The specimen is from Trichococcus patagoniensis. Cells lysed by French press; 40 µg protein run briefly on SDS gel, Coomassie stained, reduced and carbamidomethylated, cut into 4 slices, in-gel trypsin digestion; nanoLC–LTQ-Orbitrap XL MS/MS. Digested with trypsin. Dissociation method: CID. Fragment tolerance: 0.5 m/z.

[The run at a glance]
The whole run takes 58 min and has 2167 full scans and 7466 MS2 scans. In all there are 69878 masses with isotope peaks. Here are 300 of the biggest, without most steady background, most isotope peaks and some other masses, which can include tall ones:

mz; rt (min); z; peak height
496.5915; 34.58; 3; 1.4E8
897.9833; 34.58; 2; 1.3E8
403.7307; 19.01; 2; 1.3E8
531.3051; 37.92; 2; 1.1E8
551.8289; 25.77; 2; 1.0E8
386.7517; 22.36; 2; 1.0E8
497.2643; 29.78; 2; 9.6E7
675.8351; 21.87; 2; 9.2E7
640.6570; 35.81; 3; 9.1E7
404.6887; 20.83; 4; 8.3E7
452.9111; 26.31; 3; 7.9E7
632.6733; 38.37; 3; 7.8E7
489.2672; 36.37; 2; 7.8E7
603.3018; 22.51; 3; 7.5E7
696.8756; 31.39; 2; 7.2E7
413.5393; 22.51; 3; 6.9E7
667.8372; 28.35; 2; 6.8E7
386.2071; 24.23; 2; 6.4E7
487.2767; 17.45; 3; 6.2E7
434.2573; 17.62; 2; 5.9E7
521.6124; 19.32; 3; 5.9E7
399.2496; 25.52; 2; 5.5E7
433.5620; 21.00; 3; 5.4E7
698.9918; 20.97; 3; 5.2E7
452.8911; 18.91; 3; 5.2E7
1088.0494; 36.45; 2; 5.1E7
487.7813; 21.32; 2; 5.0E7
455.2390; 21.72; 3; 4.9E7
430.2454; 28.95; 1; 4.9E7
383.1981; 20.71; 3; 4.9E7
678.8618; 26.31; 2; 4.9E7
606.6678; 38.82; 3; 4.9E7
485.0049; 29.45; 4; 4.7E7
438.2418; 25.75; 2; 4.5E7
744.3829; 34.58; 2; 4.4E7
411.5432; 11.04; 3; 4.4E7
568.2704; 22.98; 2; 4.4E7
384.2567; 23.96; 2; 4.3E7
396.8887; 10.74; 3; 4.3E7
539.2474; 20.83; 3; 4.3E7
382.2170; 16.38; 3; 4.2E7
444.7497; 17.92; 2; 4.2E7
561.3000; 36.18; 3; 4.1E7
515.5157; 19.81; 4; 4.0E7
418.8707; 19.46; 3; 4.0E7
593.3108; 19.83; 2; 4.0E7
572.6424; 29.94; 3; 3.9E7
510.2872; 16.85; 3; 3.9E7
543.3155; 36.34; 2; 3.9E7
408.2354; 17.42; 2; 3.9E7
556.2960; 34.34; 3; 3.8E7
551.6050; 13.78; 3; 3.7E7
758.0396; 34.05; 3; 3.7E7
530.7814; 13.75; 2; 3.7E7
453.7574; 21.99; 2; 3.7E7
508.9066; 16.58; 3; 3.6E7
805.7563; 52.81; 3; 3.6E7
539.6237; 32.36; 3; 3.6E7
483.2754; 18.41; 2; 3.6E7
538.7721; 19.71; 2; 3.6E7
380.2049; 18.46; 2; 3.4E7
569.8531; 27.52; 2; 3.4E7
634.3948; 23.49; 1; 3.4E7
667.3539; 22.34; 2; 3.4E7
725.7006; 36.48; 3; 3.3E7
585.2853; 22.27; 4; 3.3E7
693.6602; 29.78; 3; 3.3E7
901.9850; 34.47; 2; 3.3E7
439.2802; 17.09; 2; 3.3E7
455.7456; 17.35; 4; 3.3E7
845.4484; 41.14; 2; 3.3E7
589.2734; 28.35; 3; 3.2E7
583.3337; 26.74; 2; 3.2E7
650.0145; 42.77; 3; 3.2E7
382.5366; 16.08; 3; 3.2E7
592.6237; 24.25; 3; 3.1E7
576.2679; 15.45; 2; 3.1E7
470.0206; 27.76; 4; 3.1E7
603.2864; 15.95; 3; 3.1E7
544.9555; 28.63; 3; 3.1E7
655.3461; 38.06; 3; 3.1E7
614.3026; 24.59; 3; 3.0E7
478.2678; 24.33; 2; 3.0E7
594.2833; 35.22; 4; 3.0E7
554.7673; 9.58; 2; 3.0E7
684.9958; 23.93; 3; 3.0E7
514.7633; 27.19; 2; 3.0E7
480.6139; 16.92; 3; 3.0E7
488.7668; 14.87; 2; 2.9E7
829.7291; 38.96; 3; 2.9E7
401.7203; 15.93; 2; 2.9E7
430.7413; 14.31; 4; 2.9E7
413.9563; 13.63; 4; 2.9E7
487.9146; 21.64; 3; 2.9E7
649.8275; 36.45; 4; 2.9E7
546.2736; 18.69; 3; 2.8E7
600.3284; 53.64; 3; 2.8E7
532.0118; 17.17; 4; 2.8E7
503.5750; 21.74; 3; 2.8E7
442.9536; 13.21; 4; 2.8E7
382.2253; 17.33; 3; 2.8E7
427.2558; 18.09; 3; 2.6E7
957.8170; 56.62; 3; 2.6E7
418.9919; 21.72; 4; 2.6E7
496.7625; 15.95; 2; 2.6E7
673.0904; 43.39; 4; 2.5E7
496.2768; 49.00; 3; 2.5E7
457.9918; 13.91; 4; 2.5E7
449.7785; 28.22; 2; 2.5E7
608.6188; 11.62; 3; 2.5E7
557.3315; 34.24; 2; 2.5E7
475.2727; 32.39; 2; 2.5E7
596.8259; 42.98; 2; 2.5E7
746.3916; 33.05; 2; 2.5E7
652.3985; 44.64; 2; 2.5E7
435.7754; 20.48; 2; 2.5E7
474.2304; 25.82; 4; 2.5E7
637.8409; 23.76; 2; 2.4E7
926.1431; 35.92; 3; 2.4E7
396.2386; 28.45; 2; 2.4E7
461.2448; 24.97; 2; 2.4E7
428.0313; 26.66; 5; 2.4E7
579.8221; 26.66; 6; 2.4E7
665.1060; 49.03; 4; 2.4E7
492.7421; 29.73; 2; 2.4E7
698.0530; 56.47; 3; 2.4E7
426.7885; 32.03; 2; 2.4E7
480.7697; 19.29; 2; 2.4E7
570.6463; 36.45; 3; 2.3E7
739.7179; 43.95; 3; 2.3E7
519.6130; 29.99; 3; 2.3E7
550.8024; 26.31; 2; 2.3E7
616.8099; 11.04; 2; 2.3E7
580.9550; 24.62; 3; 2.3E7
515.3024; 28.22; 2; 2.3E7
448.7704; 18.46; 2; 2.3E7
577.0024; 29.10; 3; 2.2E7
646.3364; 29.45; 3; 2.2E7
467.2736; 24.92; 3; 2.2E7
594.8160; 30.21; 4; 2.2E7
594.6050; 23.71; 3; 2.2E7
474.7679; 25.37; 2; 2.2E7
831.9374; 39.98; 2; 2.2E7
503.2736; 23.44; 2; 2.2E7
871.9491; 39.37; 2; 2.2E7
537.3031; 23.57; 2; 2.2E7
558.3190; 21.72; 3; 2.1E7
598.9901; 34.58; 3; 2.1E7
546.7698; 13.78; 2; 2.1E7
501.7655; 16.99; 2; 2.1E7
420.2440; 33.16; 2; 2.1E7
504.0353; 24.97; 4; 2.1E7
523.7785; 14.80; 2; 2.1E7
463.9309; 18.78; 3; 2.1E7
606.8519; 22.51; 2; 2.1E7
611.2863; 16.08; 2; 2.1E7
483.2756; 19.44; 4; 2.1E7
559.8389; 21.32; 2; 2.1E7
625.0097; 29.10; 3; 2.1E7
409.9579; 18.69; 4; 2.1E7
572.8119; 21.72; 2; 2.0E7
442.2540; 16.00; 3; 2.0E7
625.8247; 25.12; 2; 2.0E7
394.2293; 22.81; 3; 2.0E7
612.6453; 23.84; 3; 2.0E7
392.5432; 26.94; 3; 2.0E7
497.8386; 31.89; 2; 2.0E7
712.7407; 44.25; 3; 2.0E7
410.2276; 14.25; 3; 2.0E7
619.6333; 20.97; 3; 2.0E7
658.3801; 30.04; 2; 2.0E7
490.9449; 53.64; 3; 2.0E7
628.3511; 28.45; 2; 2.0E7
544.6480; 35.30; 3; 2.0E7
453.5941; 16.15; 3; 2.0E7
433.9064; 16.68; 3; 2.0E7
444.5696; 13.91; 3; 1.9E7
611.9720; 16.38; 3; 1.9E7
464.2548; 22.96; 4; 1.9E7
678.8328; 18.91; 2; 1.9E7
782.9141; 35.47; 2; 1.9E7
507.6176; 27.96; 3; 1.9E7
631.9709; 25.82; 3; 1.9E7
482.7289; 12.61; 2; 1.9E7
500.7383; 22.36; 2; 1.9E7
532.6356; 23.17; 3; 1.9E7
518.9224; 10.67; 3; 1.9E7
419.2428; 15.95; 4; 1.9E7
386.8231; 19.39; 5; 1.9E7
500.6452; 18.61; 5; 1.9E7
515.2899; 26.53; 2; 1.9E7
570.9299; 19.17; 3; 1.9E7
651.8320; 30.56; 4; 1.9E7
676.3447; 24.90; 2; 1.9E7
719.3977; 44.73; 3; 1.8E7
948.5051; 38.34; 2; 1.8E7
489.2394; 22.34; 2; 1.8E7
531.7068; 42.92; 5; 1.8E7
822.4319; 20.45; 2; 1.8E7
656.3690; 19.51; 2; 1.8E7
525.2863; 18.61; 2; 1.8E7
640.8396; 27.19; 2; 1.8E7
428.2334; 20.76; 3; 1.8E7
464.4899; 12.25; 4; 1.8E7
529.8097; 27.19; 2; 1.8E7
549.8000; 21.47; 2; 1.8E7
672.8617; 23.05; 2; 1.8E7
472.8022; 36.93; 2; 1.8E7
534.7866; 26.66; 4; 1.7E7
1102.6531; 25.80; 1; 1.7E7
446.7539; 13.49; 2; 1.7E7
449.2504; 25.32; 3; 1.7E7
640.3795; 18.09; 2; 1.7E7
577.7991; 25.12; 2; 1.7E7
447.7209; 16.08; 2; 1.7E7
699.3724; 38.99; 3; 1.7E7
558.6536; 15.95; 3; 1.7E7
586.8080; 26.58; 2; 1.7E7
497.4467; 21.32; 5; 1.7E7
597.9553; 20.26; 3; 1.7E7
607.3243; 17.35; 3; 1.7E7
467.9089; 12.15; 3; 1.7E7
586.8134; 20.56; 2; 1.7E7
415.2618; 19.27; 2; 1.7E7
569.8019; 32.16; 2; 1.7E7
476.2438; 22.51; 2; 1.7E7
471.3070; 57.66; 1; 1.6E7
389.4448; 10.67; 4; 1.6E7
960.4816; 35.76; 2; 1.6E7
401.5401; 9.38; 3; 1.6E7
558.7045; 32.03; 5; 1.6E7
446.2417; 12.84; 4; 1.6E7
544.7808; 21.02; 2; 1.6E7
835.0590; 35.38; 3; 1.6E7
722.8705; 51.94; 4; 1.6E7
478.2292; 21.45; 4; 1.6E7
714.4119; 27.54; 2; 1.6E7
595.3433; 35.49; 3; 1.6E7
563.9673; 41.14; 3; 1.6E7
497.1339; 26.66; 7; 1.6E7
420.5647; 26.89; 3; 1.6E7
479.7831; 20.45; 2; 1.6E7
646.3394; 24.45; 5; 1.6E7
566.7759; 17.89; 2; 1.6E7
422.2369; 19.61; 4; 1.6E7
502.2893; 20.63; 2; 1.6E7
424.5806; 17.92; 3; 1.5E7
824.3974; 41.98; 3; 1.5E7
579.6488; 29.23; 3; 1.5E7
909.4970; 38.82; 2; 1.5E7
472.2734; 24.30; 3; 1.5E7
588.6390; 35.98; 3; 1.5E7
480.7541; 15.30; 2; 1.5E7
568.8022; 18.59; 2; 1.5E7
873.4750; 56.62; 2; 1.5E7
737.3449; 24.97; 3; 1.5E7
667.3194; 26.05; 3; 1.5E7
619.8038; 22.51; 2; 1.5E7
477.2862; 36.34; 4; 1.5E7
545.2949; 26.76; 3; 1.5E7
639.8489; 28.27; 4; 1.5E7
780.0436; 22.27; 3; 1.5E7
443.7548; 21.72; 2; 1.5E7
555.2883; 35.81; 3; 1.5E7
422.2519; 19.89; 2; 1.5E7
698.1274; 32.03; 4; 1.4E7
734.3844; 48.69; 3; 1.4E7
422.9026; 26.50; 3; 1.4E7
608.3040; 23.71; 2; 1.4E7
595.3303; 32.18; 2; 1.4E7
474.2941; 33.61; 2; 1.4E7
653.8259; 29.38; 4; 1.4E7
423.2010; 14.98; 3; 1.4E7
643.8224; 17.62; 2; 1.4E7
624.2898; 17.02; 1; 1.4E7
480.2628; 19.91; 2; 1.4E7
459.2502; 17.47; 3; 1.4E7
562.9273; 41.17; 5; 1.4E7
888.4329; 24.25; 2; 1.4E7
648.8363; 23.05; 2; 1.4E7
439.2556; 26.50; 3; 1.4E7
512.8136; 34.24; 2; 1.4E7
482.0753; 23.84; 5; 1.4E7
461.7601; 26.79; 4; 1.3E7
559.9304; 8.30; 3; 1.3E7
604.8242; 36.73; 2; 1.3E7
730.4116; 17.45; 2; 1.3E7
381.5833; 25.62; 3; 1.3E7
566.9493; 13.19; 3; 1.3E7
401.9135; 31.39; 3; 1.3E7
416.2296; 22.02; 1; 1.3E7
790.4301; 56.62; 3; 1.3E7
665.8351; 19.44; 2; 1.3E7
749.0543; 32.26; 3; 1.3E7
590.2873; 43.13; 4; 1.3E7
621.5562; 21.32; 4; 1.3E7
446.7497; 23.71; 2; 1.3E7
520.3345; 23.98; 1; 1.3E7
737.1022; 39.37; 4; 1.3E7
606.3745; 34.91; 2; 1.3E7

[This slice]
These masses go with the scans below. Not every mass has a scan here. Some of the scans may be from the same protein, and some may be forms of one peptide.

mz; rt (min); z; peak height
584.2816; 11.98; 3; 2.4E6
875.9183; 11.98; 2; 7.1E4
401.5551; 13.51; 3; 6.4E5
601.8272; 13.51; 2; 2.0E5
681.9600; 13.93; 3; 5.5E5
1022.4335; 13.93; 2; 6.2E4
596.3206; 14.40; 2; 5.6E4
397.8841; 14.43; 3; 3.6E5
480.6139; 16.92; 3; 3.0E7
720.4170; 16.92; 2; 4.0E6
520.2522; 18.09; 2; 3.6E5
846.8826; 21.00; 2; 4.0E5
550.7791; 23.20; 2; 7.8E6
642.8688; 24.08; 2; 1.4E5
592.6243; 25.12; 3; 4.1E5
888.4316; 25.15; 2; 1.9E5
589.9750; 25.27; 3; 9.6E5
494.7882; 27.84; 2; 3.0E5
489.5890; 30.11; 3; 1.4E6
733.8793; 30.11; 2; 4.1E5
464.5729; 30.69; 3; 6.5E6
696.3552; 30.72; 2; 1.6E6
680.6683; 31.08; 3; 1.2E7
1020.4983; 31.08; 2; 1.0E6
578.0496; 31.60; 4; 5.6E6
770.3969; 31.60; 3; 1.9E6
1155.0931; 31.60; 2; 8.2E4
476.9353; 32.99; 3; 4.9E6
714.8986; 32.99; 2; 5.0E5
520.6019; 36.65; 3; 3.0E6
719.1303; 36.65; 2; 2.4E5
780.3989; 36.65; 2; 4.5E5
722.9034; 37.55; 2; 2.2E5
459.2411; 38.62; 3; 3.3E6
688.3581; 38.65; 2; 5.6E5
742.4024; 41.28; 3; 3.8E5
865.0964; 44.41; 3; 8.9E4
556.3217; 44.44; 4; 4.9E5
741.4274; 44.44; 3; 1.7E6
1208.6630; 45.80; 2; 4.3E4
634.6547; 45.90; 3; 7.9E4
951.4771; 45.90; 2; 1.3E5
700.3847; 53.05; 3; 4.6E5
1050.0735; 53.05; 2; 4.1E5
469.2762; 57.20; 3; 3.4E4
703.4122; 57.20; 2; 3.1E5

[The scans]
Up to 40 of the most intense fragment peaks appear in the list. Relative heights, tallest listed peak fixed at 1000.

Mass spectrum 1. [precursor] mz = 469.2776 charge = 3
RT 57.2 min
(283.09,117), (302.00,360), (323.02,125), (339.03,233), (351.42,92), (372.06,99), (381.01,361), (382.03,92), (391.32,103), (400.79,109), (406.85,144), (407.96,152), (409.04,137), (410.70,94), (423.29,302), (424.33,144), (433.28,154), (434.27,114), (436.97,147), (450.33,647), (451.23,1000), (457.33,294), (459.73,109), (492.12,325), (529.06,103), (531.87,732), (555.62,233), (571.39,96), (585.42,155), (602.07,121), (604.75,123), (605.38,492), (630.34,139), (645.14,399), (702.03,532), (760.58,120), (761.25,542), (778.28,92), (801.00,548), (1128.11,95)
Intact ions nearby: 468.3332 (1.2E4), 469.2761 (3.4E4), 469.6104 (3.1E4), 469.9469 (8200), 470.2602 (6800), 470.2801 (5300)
Ranking: {"VFGDLIGVLTLMK": 0.99}
Assignments: b6²⁺ = 323.02 | b7²⁺ = 351.42 | y7-H2O²⁺ = 372.06 | y7²⁺ = 381.01 | y4 = 492.12 | b5 = 531.87 | b11-H2O²⁺ = 555.62 | y5 = 605.38 | b12²⁺ = 630.34 | b6 = 645.14 | b7 = 702.03 | y7 = 761.25

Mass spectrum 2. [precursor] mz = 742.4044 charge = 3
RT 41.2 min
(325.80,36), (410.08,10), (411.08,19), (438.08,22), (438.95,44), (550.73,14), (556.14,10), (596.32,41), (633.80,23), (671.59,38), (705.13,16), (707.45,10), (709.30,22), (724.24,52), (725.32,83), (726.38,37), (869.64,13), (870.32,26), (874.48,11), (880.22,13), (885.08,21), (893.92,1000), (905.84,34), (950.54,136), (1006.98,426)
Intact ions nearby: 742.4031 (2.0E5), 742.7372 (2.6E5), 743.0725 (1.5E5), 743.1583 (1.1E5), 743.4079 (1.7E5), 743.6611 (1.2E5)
Ranking: {"VLLLPTDPNDDKNIIM[+15.9949]EIR": 0.60}
Assignments: y15³⁺ = 596.32 | y15-H2O²⁺ = 885.08 | y15²⁺ = 893.92 | y16²⁺ = 950.54 | y17²⁺ = 1006.98

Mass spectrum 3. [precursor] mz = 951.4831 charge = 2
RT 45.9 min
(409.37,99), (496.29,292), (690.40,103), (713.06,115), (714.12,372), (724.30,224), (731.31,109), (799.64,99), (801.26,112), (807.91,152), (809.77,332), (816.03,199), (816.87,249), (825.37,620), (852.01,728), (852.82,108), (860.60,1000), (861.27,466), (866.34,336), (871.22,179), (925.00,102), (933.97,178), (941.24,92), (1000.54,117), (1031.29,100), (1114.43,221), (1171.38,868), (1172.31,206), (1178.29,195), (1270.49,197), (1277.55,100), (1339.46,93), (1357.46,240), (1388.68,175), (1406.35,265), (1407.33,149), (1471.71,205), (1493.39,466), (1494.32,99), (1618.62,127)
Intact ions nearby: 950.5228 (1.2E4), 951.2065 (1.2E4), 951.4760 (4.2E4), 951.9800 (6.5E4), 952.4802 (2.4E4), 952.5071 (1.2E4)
Ranking: {"GIIFNSVGNEFDLSRAY": 0.99}
Assignments: y4 = 496.29 | b7-H2O = 713.06 | b7-NH3 = 714.12 | y6 = 724.30 | b7 = 731.31 | y14²⁺ = 809.77 | b15²⁺ = 825.37 | b16²⁺ = 861.27 | y15²⁺ = 866.34 | y7 = 871.22 | y8 = 1000.54 | b10 = 1031.29 | y9 = 1114.43 | y10 = 1171.38 | y10 13C = 1172.31 | b11 = 1178.29 | y11 = 1270.49 | y12-H2O = 1339.46 | y12 = 1357.46 | b13-H2O = 1388.68 | b13 = 1406.35 | b13 13C = 1407.33 | y13 = 1471.71 | b14 = 1493.39 | b14 13C = 1494.32 | y14 = 1618.62

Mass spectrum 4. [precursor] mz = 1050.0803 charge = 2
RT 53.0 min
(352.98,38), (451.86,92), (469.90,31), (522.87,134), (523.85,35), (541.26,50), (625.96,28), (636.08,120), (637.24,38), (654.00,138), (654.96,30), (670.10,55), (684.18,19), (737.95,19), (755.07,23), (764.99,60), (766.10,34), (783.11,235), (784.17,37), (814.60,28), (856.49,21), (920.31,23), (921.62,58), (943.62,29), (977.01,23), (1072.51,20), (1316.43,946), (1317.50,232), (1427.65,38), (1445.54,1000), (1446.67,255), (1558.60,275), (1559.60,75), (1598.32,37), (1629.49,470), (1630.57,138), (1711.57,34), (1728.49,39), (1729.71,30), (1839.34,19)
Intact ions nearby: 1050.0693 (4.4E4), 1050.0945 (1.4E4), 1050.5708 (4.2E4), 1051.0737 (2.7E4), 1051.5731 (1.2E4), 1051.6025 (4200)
Ranking: {"EQLVAIEPFEEAEILGAIK": 0.99}
Assignments: b3-H2O = 352.98 | b4-H2O = 451.86 | b4 = 469.90 | b5-H2O = 522.87 | b5 = 541.26 | a6 = 625.96 | b6-H2O = 636.08 | b6 = 654.00 | b6 13C = 654.96 | a7 = 755.07 | b7-H2O = 764.99 | b7 = 783.11 | b7 13C = 784.17 | y17²⁺ = 921.62 | y10 = 1072.51 | y12 = 1316.43 | y12 13C = 1317.50 | y13-H2O = 1427.65 | y13 = 1445.54 | y13 13C = 1446.67 | y14 = 1558.60 | y14 13C = 1559.60 | b14 = 1598.32 | y15 = 1629.49 | y15 13C = 1630.57 | y16 = 1728.49

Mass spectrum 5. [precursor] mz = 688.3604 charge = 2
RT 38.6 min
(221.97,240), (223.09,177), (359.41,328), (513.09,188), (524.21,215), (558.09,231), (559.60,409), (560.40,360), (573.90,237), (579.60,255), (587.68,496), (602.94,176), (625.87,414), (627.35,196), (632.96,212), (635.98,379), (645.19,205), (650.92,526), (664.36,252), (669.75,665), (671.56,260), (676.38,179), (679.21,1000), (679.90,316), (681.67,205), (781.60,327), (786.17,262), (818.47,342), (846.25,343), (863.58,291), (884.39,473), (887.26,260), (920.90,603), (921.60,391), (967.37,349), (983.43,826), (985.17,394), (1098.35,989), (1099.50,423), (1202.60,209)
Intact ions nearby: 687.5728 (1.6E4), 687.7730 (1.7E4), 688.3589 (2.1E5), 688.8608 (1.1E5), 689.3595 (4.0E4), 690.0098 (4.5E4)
Ranking: {"SLAHLNSFLDKM": 0.90}
Assignments: y11²⁺ = 645.19 | prec-H2O²⁺ = 679.21 | y8 = 967.37 | b9 = 983.43 | b10 = 1098.35 | b10 13C = 1099.50

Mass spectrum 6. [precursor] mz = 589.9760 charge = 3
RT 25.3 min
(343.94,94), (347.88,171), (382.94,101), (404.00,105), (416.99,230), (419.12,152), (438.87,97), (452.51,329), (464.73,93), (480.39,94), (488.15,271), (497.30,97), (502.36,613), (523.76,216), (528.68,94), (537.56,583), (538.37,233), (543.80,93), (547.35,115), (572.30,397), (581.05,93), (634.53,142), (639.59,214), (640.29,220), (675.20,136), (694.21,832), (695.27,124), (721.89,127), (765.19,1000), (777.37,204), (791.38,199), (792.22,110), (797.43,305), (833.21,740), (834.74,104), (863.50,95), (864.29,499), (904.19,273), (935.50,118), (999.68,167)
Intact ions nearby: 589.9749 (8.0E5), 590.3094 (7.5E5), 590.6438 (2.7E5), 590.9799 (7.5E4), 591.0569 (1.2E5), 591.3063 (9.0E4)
Ranking: {"LTHLPTGIAVAM[+15.9949]QDER": 0.99}
Assignments: y3 = 419.12 | b9²⁺ = 452.51 | b10²⁺ = 502.36 | b11-H2O²⁺ = 528.68 | b11²⁺ = 537.56 | b13²⁺ = 675.20 | y5 = 694.21 | y5 13C = 695.27 | y6 = 765.19 | y14²⁺ = 777.37 | b15²⁺ = 797.43 | y7 = 864.29

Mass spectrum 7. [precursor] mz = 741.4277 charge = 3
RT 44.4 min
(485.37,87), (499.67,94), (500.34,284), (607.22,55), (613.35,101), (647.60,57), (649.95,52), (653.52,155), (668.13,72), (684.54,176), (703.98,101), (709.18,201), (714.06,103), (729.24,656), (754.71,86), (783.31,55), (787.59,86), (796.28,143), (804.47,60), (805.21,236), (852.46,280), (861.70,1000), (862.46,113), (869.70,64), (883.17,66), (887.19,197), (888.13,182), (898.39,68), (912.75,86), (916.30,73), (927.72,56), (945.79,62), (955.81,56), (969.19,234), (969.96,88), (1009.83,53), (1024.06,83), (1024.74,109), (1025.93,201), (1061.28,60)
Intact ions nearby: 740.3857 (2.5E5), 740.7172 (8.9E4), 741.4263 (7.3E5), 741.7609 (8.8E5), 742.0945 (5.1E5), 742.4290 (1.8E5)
Ranking: {"VLHYLPLGSAALATTTLPLDR": 0.90}
Assignments: y4 = 500.34 | y5 = 613.35 | b17²⁺ = 861.70 | y8-H2O = 898.39 | y8 = 916.30 | b20²⁺ = 1024.74

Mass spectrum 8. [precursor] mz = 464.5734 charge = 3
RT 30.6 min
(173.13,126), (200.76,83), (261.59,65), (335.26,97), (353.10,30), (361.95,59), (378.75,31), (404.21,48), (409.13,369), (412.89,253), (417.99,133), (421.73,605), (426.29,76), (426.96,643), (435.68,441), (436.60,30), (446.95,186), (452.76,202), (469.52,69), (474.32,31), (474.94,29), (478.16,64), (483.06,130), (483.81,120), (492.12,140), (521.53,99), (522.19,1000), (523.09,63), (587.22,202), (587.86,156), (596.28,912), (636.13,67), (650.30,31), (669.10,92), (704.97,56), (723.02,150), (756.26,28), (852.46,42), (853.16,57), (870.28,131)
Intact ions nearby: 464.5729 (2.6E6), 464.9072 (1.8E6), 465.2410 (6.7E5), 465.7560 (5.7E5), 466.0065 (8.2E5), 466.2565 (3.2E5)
Ranking: {"SLAHLNSFLDKM[+15.9949]": 0.99}
Assignments: a2 = 173.13 | b2 = 200.76 | y5²⁺ = 335.26 | b7-H2O²⁺ = 353.10 | b7²⁺ = 361.95 | y6²⁺ = 378.75 | y3 or b4 = 409.13 | y7²⁺ or b8²⁺ = 435.68 | y8-H2O²⁺ or b9-H2O²⁺ = 483.06 | y8²⁺ or b9²⁺ = 492.12 | y4 or b5 = 522.19 | y10-H2O²⁺ = 587.22 | y10²⁺ = 596.28 | b6 = 636.13 | y5 = 669.10 | b7 = 723.02 | y6 = 756.26 | y7 or b8 = 870.28

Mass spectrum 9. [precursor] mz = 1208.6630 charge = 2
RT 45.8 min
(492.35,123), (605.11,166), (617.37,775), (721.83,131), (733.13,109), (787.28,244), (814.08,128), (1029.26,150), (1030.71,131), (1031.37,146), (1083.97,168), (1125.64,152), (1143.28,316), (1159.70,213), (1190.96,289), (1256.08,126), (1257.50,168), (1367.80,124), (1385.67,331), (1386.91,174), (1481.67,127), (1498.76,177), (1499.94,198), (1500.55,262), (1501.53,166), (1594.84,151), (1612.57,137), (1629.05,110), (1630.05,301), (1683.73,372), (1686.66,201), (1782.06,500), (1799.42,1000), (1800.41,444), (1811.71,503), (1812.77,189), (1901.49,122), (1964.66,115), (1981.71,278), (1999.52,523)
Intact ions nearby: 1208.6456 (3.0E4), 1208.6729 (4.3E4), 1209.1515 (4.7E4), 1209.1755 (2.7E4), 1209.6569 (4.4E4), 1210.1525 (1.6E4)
Ranking: {"ISQYIQGQIQNNLEGITVELR": 0.90}
Assignments: b4 = 492.35 | b5 = 605.11 | y5 = 617.37 | b6 = 733.13 | y7 = 787.28 | y14²⁺ = 814.08 | y9 = 1029.26 | b9 = 1031.37 | y10 = 1143.28 | y11 = 1257.50 | y12 = 1385.67 | y13-NH3 = 1481.67 | y13 = 1498.76 | y13 13C = 1499.94 | b13 = 1500.55 | b13 13C = 1501.53 | b14-NH3 = 1612.57 | y15 = 1683.73 | b15 = 1686.66 | y16 = 1811.71 | y16 13C = 1812.77 | b18-H2O = 1981.71

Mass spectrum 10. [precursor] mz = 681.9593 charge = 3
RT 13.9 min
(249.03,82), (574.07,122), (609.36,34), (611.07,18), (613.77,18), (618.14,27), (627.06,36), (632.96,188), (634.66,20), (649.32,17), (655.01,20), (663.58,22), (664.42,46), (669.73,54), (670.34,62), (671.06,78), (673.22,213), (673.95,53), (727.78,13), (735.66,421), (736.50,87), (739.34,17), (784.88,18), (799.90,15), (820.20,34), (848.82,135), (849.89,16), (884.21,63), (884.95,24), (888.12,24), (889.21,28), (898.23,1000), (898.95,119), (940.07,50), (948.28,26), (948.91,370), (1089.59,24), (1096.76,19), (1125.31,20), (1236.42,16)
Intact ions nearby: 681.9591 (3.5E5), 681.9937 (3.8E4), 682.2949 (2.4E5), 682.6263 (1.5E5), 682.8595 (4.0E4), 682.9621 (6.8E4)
Ranking: {"NHVDSADSEEKEEPEVTE": 0.90}
Assignments: y2 = 249.03 | y5 = 574.07 | b17³⁺ = 632.96 | b12²⁺ = 671.06 | b13²⁺ = 735.66 | b15²⁺ = 848.82 | b16²⁺ = 898.23 | b17-H2O²⁺ = 940.07 | b17²⁺ = 948.91 | y9 = 1089.59

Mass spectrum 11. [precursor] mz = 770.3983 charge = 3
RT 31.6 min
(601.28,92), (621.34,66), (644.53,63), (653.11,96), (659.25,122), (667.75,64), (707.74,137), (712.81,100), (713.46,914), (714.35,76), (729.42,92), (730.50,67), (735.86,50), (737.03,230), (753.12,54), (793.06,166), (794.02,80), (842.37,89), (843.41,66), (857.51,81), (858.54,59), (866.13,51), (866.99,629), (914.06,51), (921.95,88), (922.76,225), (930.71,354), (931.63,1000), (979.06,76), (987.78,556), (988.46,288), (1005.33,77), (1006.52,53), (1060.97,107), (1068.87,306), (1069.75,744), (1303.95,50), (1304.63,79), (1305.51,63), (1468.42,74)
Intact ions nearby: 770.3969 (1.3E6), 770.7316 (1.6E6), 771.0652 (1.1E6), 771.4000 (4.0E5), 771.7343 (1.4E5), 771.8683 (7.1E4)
Ranking: {"TAYIEFNHDNVYLQNAKLR": 0.99}
Assignments: y5 = 601.28 | y11²⁺ = 667.75 | y17³⁺ = 713.46 | y6 = 729.42 | y12²⁺ = 735.86 | y18³⁺ = 737.03 | y13²⁺ = 793.06 | y7 = 842.37 | y14-H2O²⁺ = 857.51 | y15-H2O²⁺ = 921.95 | y15²⁺ = 930.71 | y16²⁺ = 987.78 | y8-NH3 = 988.46 | y8 = 1005.33 | y8 13C = 1006.52 | y17²⁺ = 1068.87 | b11 = 1304.63 | b11 13C = 1305.51

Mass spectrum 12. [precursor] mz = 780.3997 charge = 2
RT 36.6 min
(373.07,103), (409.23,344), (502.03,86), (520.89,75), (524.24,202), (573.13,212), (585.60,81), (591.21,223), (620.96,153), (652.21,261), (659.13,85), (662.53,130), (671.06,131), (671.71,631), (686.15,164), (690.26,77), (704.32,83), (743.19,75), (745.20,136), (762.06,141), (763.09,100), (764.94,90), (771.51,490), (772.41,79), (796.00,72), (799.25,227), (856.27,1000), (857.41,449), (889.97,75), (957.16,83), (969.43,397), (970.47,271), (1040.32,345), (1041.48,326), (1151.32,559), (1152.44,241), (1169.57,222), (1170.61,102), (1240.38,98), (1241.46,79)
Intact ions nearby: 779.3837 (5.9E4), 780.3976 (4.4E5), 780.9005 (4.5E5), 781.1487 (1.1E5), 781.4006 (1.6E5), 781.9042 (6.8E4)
Ranking: {"AFTAEALGFKDFSR": 0.99}
Assignments: b4-H2O = 373.07 | y3 = 409.23 | b5-H2O = 502.03 | y9²⁺ = 520.89 | y4 = 524.24 | b6-H2O = 573.13 | y10²⁺ = 585.60 | b6 = 591.21 | y11²⁺ = 620.96 | y5 = 652.21 | y12²⁺ = 671.71 | b7-H2O = 686.15 | b7 = 704.32 | b8-H2O = 743.19 | prec-H2O²⁺ = 771.51 | y6 = 799.25 | y7 = 856.27 | y7 13C = 857.41 | y8 = 969.43 | y8 13C = 970.47 | y9 = 1040.32 | b11 = 1151.32 | b11 13C = 1152.44 | y10 = 1169.57 | y10 13C = 1170.61 | y11 = 1240.38 | y11 13C = 1241.46

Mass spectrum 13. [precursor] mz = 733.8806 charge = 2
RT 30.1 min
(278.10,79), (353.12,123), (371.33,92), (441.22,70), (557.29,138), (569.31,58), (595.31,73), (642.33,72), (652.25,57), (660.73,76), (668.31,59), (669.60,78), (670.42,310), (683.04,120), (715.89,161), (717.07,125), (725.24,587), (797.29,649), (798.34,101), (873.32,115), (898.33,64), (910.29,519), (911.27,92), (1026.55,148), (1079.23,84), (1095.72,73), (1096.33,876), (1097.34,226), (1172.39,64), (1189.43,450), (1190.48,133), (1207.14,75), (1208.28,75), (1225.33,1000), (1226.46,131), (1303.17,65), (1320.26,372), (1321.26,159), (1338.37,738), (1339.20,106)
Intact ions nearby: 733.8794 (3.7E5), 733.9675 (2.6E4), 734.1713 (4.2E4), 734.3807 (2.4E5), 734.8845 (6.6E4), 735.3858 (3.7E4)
Ranking: {"KLEWINNQYMK": 0.99}
Assignments: y2 = 278.10 | b3-H2O = 353.12 | b3 = 371.33 | y3 = 441.22 | b4 = 557.29 | y4 = 569.31 | b9²⁺ = 595.31 | a5 = 642.33 | b5-H2O = 652.25 | y10²⁺ = 669.60 | b5 = 670.42 | y5 = 683.04 | y6 = 797.29 | y6 13C = 798.34 | b7 = 898.33 | y7 = 910.29 | y7 13C = 911.27 | b8 = 1026.55 | y8-NH3 = 1079.23 | y8 = 1096.33 | y8 13C = 1097.34 | b9-NH3 = 1172.39 | b9 = 1189.43 | b9 13C = 1190.48 | y9-NH3 = 1208.28 | y9 = 1225.33 | y9 13C = 1226.46 | b10 = 1320.26 | b10 13C = 1321.26 | y10 = 1338.37 | y10 13C = 1339.20

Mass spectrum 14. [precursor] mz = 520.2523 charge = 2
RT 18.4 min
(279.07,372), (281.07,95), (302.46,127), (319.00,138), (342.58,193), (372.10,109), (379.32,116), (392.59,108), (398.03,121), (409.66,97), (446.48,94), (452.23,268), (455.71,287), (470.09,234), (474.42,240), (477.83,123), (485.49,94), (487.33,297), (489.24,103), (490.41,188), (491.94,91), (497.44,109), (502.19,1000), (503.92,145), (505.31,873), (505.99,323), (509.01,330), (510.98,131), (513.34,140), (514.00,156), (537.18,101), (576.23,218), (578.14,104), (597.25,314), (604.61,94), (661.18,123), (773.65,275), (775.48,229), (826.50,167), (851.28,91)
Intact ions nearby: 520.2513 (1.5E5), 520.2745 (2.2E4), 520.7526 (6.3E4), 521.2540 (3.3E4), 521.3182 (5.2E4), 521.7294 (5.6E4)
Ranking: {"TYNFPQNR": 0.75}
Assignments: b4-NH3 = 509.01 | y4 = 514.00 | y5 = 661.18

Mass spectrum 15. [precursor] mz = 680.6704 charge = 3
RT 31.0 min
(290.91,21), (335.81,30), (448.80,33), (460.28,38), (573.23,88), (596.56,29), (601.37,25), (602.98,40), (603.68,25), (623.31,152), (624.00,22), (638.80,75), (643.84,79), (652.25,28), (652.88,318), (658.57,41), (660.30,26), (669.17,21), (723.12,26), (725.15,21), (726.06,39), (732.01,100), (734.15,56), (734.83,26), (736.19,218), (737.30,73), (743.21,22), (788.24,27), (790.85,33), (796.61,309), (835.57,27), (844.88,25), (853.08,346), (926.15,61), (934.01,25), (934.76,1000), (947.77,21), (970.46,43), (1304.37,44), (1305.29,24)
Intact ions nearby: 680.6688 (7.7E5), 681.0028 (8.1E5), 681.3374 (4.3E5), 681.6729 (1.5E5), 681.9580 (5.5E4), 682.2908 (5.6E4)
Relative to scan 11, the neutral mass is about 269.18 Da lighter. The peaks in common include scan 11's b11. Moved by the same mass, divided by the ion's charge: scan 11's y7 to 573.23 (y5 here), y8 to 736.19 (y6 here), y12²⁺ to 601.37 (y10²⁺ here), y15²⁺ to 796.61 (y13²⁺ here), y16²⁺ to 853.08 (y14²⁺ here).
Ranking: {"TAYIEFNHDNVYLQNAK": 0.99}
Assignments: b3 = 335.81 | y5 = 573.23 | y10²⁺ = 601.37 | b10²⁺ = 602.98 | y15³⁺ = 623.31 | b11²⁺ = 652.88 | b6 = 725.15 | y12²⁺ = 732.01 | b12²⁺ = 734.15 | y6 = 736.19 | y6 13C = 737.30 | b13²⁺ = 790.85 | y13²⁺ = 796.61 | y14²⁺ = 853.08 | y15²⁺ = 934.76 | b11 = 1304.37 | b11 13C = 1305.29

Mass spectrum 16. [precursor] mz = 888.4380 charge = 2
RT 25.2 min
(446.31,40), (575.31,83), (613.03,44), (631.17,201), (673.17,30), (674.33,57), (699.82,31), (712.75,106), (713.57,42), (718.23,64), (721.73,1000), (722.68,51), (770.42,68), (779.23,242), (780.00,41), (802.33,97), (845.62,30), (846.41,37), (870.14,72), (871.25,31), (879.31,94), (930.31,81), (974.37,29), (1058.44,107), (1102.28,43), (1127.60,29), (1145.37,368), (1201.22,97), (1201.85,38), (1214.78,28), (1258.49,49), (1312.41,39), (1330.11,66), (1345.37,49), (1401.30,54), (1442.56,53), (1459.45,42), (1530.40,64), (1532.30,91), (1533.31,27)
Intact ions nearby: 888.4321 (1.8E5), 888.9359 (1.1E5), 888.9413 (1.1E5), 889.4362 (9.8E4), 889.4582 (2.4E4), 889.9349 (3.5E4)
Ranking: {"FADPSLSQQQVEEAAR": 0.99}
Assignments: y4 = 446.31 | y5 = 575.31 | b6-H2O = 613.03 | b6 = 631.17 | y12²⁺ = 673.17 | y6 = 674.33 | y13-H2O²⁺ = 712.75 | b7 = 718.23 | y13²⁺ = 721.73 | y14²⁺ = 779.23 | y7 = 802.33 | b8 = 846.41 | prec-H2O²⁺ = 879.31 | y8 = 930.31 | b9 = 974.37 | y9 = 1058.44 | b10 = 1102.28 | y10-H2O = 1127.60 | y10 = 1145.37 | b11 = 1201.22 | y11 = 1258.49 | b12-H2O = 1312.41 | y12 = 1345.37 | b13 = 1459.45 | b14 = 1530.40

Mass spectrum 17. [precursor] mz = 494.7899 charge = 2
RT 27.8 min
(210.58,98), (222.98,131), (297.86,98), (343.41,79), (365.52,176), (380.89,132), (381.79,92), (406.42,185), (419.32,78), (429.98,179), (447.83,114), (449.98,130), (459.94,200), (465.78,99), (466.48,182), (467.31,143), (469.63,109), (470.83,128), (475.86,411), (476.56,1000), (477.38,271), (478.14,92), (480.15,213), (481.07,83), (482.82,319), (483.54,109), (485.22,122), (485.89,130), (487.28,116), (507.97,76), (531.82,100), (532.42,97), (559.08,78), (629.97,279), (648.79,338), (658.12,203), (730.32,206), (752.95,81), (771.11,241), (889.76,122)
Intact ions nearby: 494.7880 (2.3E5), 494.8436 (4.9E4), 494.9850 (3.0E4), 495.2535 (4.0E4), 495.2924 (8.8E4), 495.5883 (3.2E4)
Ranking: {"ASSIAEVLAK": 0.98}
Assignments: y4 or b5 = 429.98 | y6 = 629.97 | b7 = 658.12 | b8 = 771.11

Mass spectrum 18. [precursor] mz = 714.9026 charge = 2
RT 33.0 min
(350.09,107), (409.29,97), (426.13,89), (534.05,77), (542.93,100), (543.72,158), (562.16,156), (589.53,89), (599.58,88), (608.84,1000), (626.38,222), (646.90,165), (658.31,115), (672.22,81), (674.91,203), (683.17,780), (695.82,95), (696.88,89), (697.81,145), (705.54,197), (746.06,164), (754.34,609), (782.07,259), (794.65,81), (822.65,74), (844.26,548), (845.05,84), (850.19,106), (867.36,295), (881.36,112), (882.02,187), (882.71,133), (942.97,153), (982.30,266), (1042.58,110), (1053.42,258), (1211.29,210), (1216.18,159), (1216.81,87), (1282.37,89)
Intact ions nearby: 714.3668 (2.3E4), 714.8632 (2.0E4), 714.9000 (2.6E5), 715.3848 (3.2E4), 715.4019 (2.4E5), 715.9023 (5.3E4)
Ranking: {"LVYADIAGSIAHAK": 0.99}
Assignments: y4 = 426.13 | a5 = 534.05 | b5 = 562.16 | y12²⁺ = 608.84 | y6 = 626.38 | y13²⁺ = 658.31 | y7 = 683.17 | prec-H2O²⁺ = 705.54 | b7 = 746.06 | y8 = 754.34 | y9-NH3 = 850.19 | y9 = 867.36 | y10 = 982.30 | y11 = 1053.42 | b12 = 1211.29 | b13 = 1282.37

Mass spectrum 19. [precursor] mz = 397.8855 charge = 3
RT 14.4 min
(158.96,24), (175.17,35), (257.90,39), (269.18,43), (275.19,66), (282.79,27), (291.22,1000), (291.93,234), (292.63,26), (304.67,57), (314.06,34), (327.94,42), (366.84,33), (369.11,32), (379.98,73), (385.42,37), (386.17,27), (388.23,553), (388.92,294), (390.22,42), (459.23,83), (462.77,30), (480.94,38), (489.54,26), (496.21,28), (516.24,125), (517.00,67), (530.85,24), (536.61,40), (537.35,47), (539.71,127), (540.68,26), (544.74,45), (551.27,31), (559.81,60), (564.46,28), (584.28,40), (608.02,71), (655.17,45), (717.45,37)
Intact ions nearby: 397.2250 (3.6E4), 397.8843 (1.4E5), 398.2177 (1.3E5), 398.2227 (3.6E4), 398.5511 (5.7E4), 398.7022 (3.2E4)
Ranking: {"LSKSPAAFDQK": 0.99}
Assignments: y2 = 275.19 | b6²⁺ = 292.63 | y5²⁺ = 304.67 | y7²⁺ = 388.92 | y3 = 390.22 | b9²⁺ = 459.23 | y4 = 537.35 | y10²⁺ = 539.71 | b6 = 584.28

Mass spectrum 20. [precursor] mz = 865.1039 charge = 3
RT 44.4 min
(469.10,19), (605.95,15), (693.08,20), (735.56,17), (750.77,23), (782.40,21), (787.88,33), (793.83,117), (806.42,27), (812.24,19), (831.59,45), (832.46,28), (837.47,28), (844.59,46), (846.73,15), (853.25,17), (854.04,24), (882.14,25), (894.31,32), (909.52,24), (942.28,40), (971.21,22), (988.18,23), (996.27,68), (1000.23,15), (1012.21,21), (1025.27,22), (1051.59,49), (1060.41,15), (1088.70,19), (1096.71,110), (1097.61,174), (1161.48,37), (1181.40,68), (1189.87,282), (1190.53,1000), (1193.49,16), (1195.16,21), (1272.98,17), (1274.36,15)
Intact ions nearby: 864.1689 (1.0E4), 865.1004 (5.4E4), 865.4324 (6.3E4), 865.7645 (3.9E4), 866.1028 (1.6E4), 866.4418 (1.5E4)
Ranking: {"TIGESDDNVSEEELRLIMSQSLK": 0.90}
Assignments: b14-H2O²⁺ = 750.77 | y21³⁺ = 793.83 | y7 = 806.42 | b16²⁺ = 894.31 | y17²⁺ = 996.27 | y19²⁺ = 1096.71 | y20²⁺ = 1161.48 | y21²⁺ = 1190.53

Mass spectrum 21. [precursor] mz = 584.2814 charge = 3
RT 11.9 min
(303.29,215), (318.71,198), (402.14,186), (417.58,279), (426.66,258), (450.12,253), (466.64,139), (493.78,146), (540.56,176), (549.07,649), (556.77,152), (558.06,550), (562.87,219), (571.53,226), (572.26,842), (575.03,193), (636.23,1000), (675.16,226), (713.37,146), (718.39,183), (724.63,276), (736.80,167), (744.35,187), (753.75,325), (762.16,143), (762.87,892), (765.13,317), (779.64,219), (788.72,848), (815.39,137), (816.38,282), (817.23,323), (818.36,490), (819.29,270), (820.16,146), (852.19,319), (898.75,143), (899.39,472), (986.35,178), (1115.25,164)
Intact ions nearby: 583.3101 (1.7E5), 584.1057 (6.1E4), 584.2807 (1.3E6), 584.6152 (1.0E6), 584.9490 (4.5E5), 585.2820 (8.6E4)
Ranking: {"LLKNEDGESESM[+15.9949]VQR": 0.99}
Assignments: y2 = 303.29 | y5²⁺ = 318.71 | y3 = 402.14 | y7-H2O²⁺ = 417.58 | y7²⁺ = 426.66 | b8²⁺ = 450.12 | b9²⁺ = 493.78 | y4 = 549.07 | b10²⁺ = 558.06 | y5 = 636.23 | b12²⁺ = 675.16 | b6 = 713.37 | b13²⁺ = 724.63 | y13²⁺ = 762.87 | y6 = 765.13 | b14²⁺ = 788.72 | y7 = 852.19 | b8 = 899.39 | b9 = 986.35 | b10 = 1115.25

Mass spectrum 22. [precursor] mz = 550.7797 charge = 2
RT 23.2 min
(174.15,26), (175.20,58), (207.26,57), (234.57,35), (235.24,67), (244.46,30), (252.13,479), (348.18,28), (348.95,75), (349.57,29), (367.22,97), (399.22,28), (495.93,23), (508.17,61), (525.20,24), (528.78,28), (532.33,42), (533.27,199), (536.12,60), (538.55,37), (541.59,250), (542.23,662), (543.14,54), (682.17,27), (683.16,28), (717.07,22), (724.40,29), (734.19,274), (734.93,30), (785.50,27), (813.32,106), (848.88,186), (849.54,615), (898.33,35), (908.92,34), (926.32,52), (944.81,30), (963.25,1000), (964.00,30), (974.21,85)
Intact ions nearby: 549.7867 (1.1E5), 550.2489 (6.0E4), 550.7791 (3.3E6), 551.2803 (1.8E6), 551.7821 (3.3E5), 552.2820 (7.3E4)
Ranking: {"HNDGEFIIR": 0.99}
Assignments: y1 = 175.20 | b2-NH3 = 235.24 | b2 = 252.13 | b3 = 367.22 | a5 = 525.20 | b5-NH3 = 536.12 | prec-H2O²⁺ = 542.23 | b6-H2O = 682.17 | b6-NH3 = 683.16 | y6 = 734.19 | b7 = 813.32 | y7 = 849.54 | b8 = 926.32 | y8 = 963.25

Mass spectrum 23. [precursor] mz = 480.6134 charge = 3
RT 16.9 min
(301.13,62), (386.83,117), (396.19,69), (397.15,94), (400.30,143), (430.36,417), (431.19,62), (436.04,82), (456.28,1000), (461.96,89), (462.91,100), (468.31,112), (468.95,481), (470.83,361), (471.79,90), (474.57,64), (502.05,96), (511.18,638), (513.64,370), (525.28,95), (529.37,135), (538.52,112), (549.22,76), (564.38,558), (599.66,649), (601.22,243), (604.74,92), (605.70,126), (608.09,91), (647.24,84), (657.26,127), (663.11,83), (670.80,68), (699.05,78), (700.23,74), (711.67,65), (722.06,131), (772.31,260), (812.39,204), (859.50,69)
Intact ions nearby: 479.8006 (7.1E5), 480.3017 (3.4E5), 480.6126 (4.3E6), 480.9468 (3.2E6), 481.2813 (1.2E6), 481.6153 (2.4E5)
Ranking: {"QLATDPNVVVQKK": 0.99}
Assignments: y5²⁺ = 301.13 | b4-H2O = 396.19 | b4-NH3 = 397.15 | y11³⁺ = 400.30 | y8²⁺ = 456.28 | prec-H2O³⁺ = 474.57 | y4 = 502.05 | b5-H2O = 511.18 | y9²⁺ = 513.64 | y10²⁺ = 564.38 | y11²⁺ = 599.66 | y5 = 601.22 | b12²⁺ or y12-H2O²⁺ = 647.24

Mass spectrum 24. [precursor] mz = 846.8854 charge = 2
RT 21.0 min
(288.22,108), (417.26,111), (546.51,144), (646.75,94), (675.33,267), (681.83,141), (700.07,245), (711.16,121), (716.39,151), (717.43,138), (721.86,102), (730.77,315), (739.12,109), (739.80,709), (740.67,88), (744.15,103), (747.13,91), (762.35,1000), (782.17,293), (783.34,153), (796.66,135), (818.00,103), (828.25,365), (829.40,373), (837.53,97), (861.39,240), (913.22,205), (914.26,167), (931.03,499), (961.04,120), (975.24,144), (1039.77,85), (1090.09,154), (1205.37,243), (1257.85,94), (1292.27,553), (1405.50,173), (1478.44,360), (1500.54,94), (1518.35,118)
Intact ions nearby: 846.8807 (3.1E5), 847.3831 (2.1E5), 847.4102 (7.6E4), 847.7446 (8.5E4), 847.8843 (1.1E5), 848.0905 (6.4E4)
Against scan 20, this peptide measures about 900.53 Da lighter. Shifted by that mass, divided by the ion's charge: scan 20's y19²⁺ to 646.75 (y11²⁺ here), y20²⁺ to 711.16 (y12²⁺ here), y21²⁺ to 739.80 (y13²⁺ here).
Ranking: {"TIGESDDNVSEEELR": 0.99}
Assignments: y2 = 288.22 | y3 = 417.26 | y11²⁺ = 646.75 | y5 = 675.33 | b7-H2O = 700.07 | y12²⁺ = 711.16 | y13-H2O²⁺ = 730.77 | y13²⁺ = 739.80 | y6-H2O = 744.15 | y6 = 762.35 | y14²⁺ = 796.66 | prec-H2O²⁺ = 837.53 | y7 = 861.39 | b9-H2O = 913.22 | b9 = 931.03 | y8 = 975.24 | y10 = 1205.37 | y11 = 1292.27 | b13 = 1405.50 | y13 = 1478.44 | b14-H2O = 1500.54 | b14 = 1518.35

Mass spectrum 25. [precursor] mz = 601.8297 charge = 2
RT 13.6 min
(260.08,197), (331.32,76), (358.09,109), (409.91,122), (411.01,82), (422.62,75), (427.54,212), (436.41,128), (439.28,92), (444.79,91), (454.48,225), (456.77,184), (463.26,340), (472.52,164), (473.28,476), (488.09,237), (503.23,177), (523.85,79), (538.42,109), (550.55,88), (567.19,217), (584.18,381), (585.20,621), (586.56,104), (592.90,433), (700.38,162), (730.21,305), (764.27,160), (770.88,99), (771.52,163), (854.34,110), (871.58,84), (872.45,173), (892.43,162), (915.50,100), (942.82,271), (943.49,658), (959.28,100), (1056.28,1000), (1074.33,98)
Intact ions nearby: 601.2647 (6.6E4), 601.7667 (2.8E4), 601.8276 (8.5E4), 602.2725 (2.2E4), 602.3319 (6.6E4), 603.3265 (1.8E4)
Ranking: {"SRNDQVATALK": 0.99}
Assignments: y2 = 260.08 | y3 = 331.32 | b3 = 358.09 | b4 = 473.28 | y5 = 503.23 | b5-NH3 = 584.18 | prec-H2O²⁺ = 592.90 | b6 = 700.38 | y7 = 730.21 | b7 = 771.52 | b8-H2O = 854.34 | b8 = 872.45 | a9 = 915.50 | b9 = 943.49 | b10 = 1056.28

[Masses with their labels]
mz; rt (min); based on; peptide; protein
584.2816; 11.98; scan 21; LLKNEDGESESM[+15.9949]VQR; Mannose-1-phosphate guanylyltransferase (A0A2T5IQ47)
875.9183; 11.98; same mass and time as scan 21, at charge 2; LLKNEDGESESM[+15.9949]VQR; Mannose-1-phosphate guanylyltransferase (A0A2T5IQ47)
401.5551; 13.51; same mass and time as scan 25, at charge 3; SRNDQVATALK; argH
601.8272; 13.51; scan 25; SRNDQVATALK; argH
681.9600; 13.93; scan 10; NHVDSADSEEKEEPEVTE; CBS domain containing-hemolysin-like protein (A0A2T5IQU8)
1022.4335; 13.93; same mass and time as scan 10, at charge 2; NHVDSADSEEKEEPEVTE; CBS domain containing-hemolysin-like protein (A0A2T5IQU8)
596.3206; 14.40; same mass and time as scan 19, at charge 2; LSKSPAAFDQK; gltX
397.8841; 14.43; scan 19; LSKSPAAFDQK; gltX
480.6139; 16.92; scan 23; QLATDPNVVVQKK; Peptide/nickel transport system substrate-binding protein/oligopeptide transport system substrate-binding protein (A0A2T5IKX0)
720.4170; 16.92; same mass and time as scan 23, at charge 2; QLATDPNVVVQKK; Peptide/nickel transport system substrate-binding protein/oligopeptide transport system substrate-binding protein (A0A2T5IKX0)
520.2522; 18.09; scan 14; TYNFPQNR (uncertain); prfA, if the peptide is right
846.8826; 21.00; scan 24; TIGESDDNVSEEELR; CBS domain containing-hemolysin-like protein (A0A2T5IQU8)
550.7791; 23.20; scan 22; HNDGEFIIR; gltX
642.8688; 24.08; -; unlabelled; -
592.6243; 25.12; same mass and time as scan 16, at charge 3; FADPSLSQQQVEEAAR; ATP-binding cassette subfamily B protein (A0A2T5IKA6)
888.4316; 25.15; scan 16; FADPSLSQQQVEEAAR; ATP-binding cassette subfamily B protein (A0A2T5IKA6)
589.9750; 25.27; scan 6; LTHLPTGIAVAM[+15.9949]QDER; prfA
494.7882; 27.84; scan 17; ASSIAEVLAK; D-3-phosphoglycerate dehydrogenase (A0A2T5IN82)
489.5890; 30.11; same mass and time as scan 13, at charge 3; KLEWINNQYMK; gltX
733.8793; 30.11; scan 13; KLEWINNQYMK; gltX
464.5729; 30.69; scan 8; SLAHLNSFLDKM[+15.9949]; gltX
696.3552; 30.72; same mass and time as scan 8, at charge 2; SLAHLNSFLDKM[+15.9949]; gltX
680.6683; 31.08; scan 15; TAYIEFNHDNVYLQNAK; Peptide/nickel transport system substrate-binding protein/oligopeptide transport system substrate-binding protein (A0A2T5IKX0)
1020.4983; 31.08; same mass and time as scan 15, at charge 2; TAYIEFNHDNVYLQNAK; Peptide/nickel transport system substrate-binding protein/oligopeptide transport system substrate-binding protein (A0A2T5IKX0)
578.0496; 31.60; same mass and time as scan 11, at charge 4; TAYIEFNHDNVYLQNAKLR; Peptide/nickel transport system substrate-binding protein/oligopeptide transport system substrate-binding protein (A0A2T5IKX0)
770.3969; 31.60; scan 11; TAYIEFNHDNVYLQNAKLR; Peptide/nickel transport system substrate-binding protein/oligopeptide transport system substrate-binding protein (A0A2T5IKX0)
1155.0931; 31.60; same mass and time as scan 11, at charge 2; TAYIEFNHDNVYLQNAKLR; Peptide/nickel transport system substrate-binding protein/oligopeptide transport system substrate-binding protein (A0A2T5IKX0)
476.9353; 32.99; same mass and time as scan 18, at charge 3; LVYADIAGSIAHAK; argH
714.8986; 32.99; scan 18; LVYADIAGSIAHAK; argH
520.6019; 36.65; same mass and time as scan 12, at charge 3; AFTAEALGFKDFSR; argH
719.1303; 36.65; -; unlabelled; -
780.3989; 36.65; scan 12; AFTAEALGFKDFSR; argH
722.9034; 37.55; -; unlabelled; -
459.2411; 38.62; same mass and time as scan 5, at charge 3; SLAHLNSFLDKM; gltX
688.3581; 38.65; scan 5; SLAHLNSFLDKM; gltX
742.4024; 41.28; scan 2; VLLLPTDPNDDKNIIM[+15.9949]EIR (uncertain); prfA, if the peptide is right
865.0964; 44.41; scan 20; TIGESDDNVSEEELRLIMSQSLK; CBS domain containing-hemolysin-like protein (A0A2T5IQU8)
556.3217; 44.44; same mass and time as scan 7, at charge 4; VLHYLPLGSAALATTTLPLDR; argH
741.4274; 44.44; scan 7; VLHYLPLGSAALATTTLPLDR; argH
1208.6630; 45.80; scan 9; ISQYIQGQIQNNLEGITVELR; Peptide/nickel transport system substrate-binding protein/oligopeptide transport system substrate-binding protein (A0A2T5IKX0)
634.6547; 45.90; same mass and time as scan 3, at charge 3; GIIFNSVGNEFDLSRAY; Peptide/nickel transport system substrate-binding protein/oligopeptide transport system substrate-binding protein (A0A2T5IKX0)
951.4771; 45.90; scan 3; GIIFNSVGNEFDLSRAY; Peptide/nickel transport system substrate-binding protein/oligopeptide transport system substrate-binding protein (A0A2T5IKX0)
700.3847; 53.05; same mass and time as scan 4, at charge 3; EQLVAIEPFEEAEILGAIK; gltX
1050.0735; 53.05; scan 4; EQLVAIEPFEEAEILGAIK; gltX
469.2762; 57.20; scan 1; VFGDLIGVLTLMK; argH
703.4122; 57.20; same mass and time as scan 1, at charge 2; VFGDLIGVLTLMK; argH

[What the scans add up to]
- Scans 1, 7, 12, 18 and 25: 5 peptides of Argininosuccinate lyase (argH, A0A2T5IPF2). These scans cover residues 29-42, 107-117, 189-223 and 299-311 of its 463 residues.
- Scans 3, 9, 11, 15 and 23: 5 peptides of Peptide/nickel transport system substrate-binding protein/oligopeptide transport system substrate-binding protein (C8U37_10839, A0A2T5IKX0). These scans cover residues 283-295, 298-316, 404-424 and 530-546 of its 549 residues.
- Scans 4, 5, 8, 13, 19 and 22: 5 peptides of Glutamate--tRNA ligase (gltX, A0A2T5IJI4). These scans cover residues 34-42, 311-332, 418-436 and 478-489 of its 489 residues.
- Scans 10, 20 and 24: 3 peptides of CBS domain containing-hemolysin-like protein (C8U37_10130, A0A2T5IQU8). These scans cover residues 172-194 and 439-456 of its 456 residues.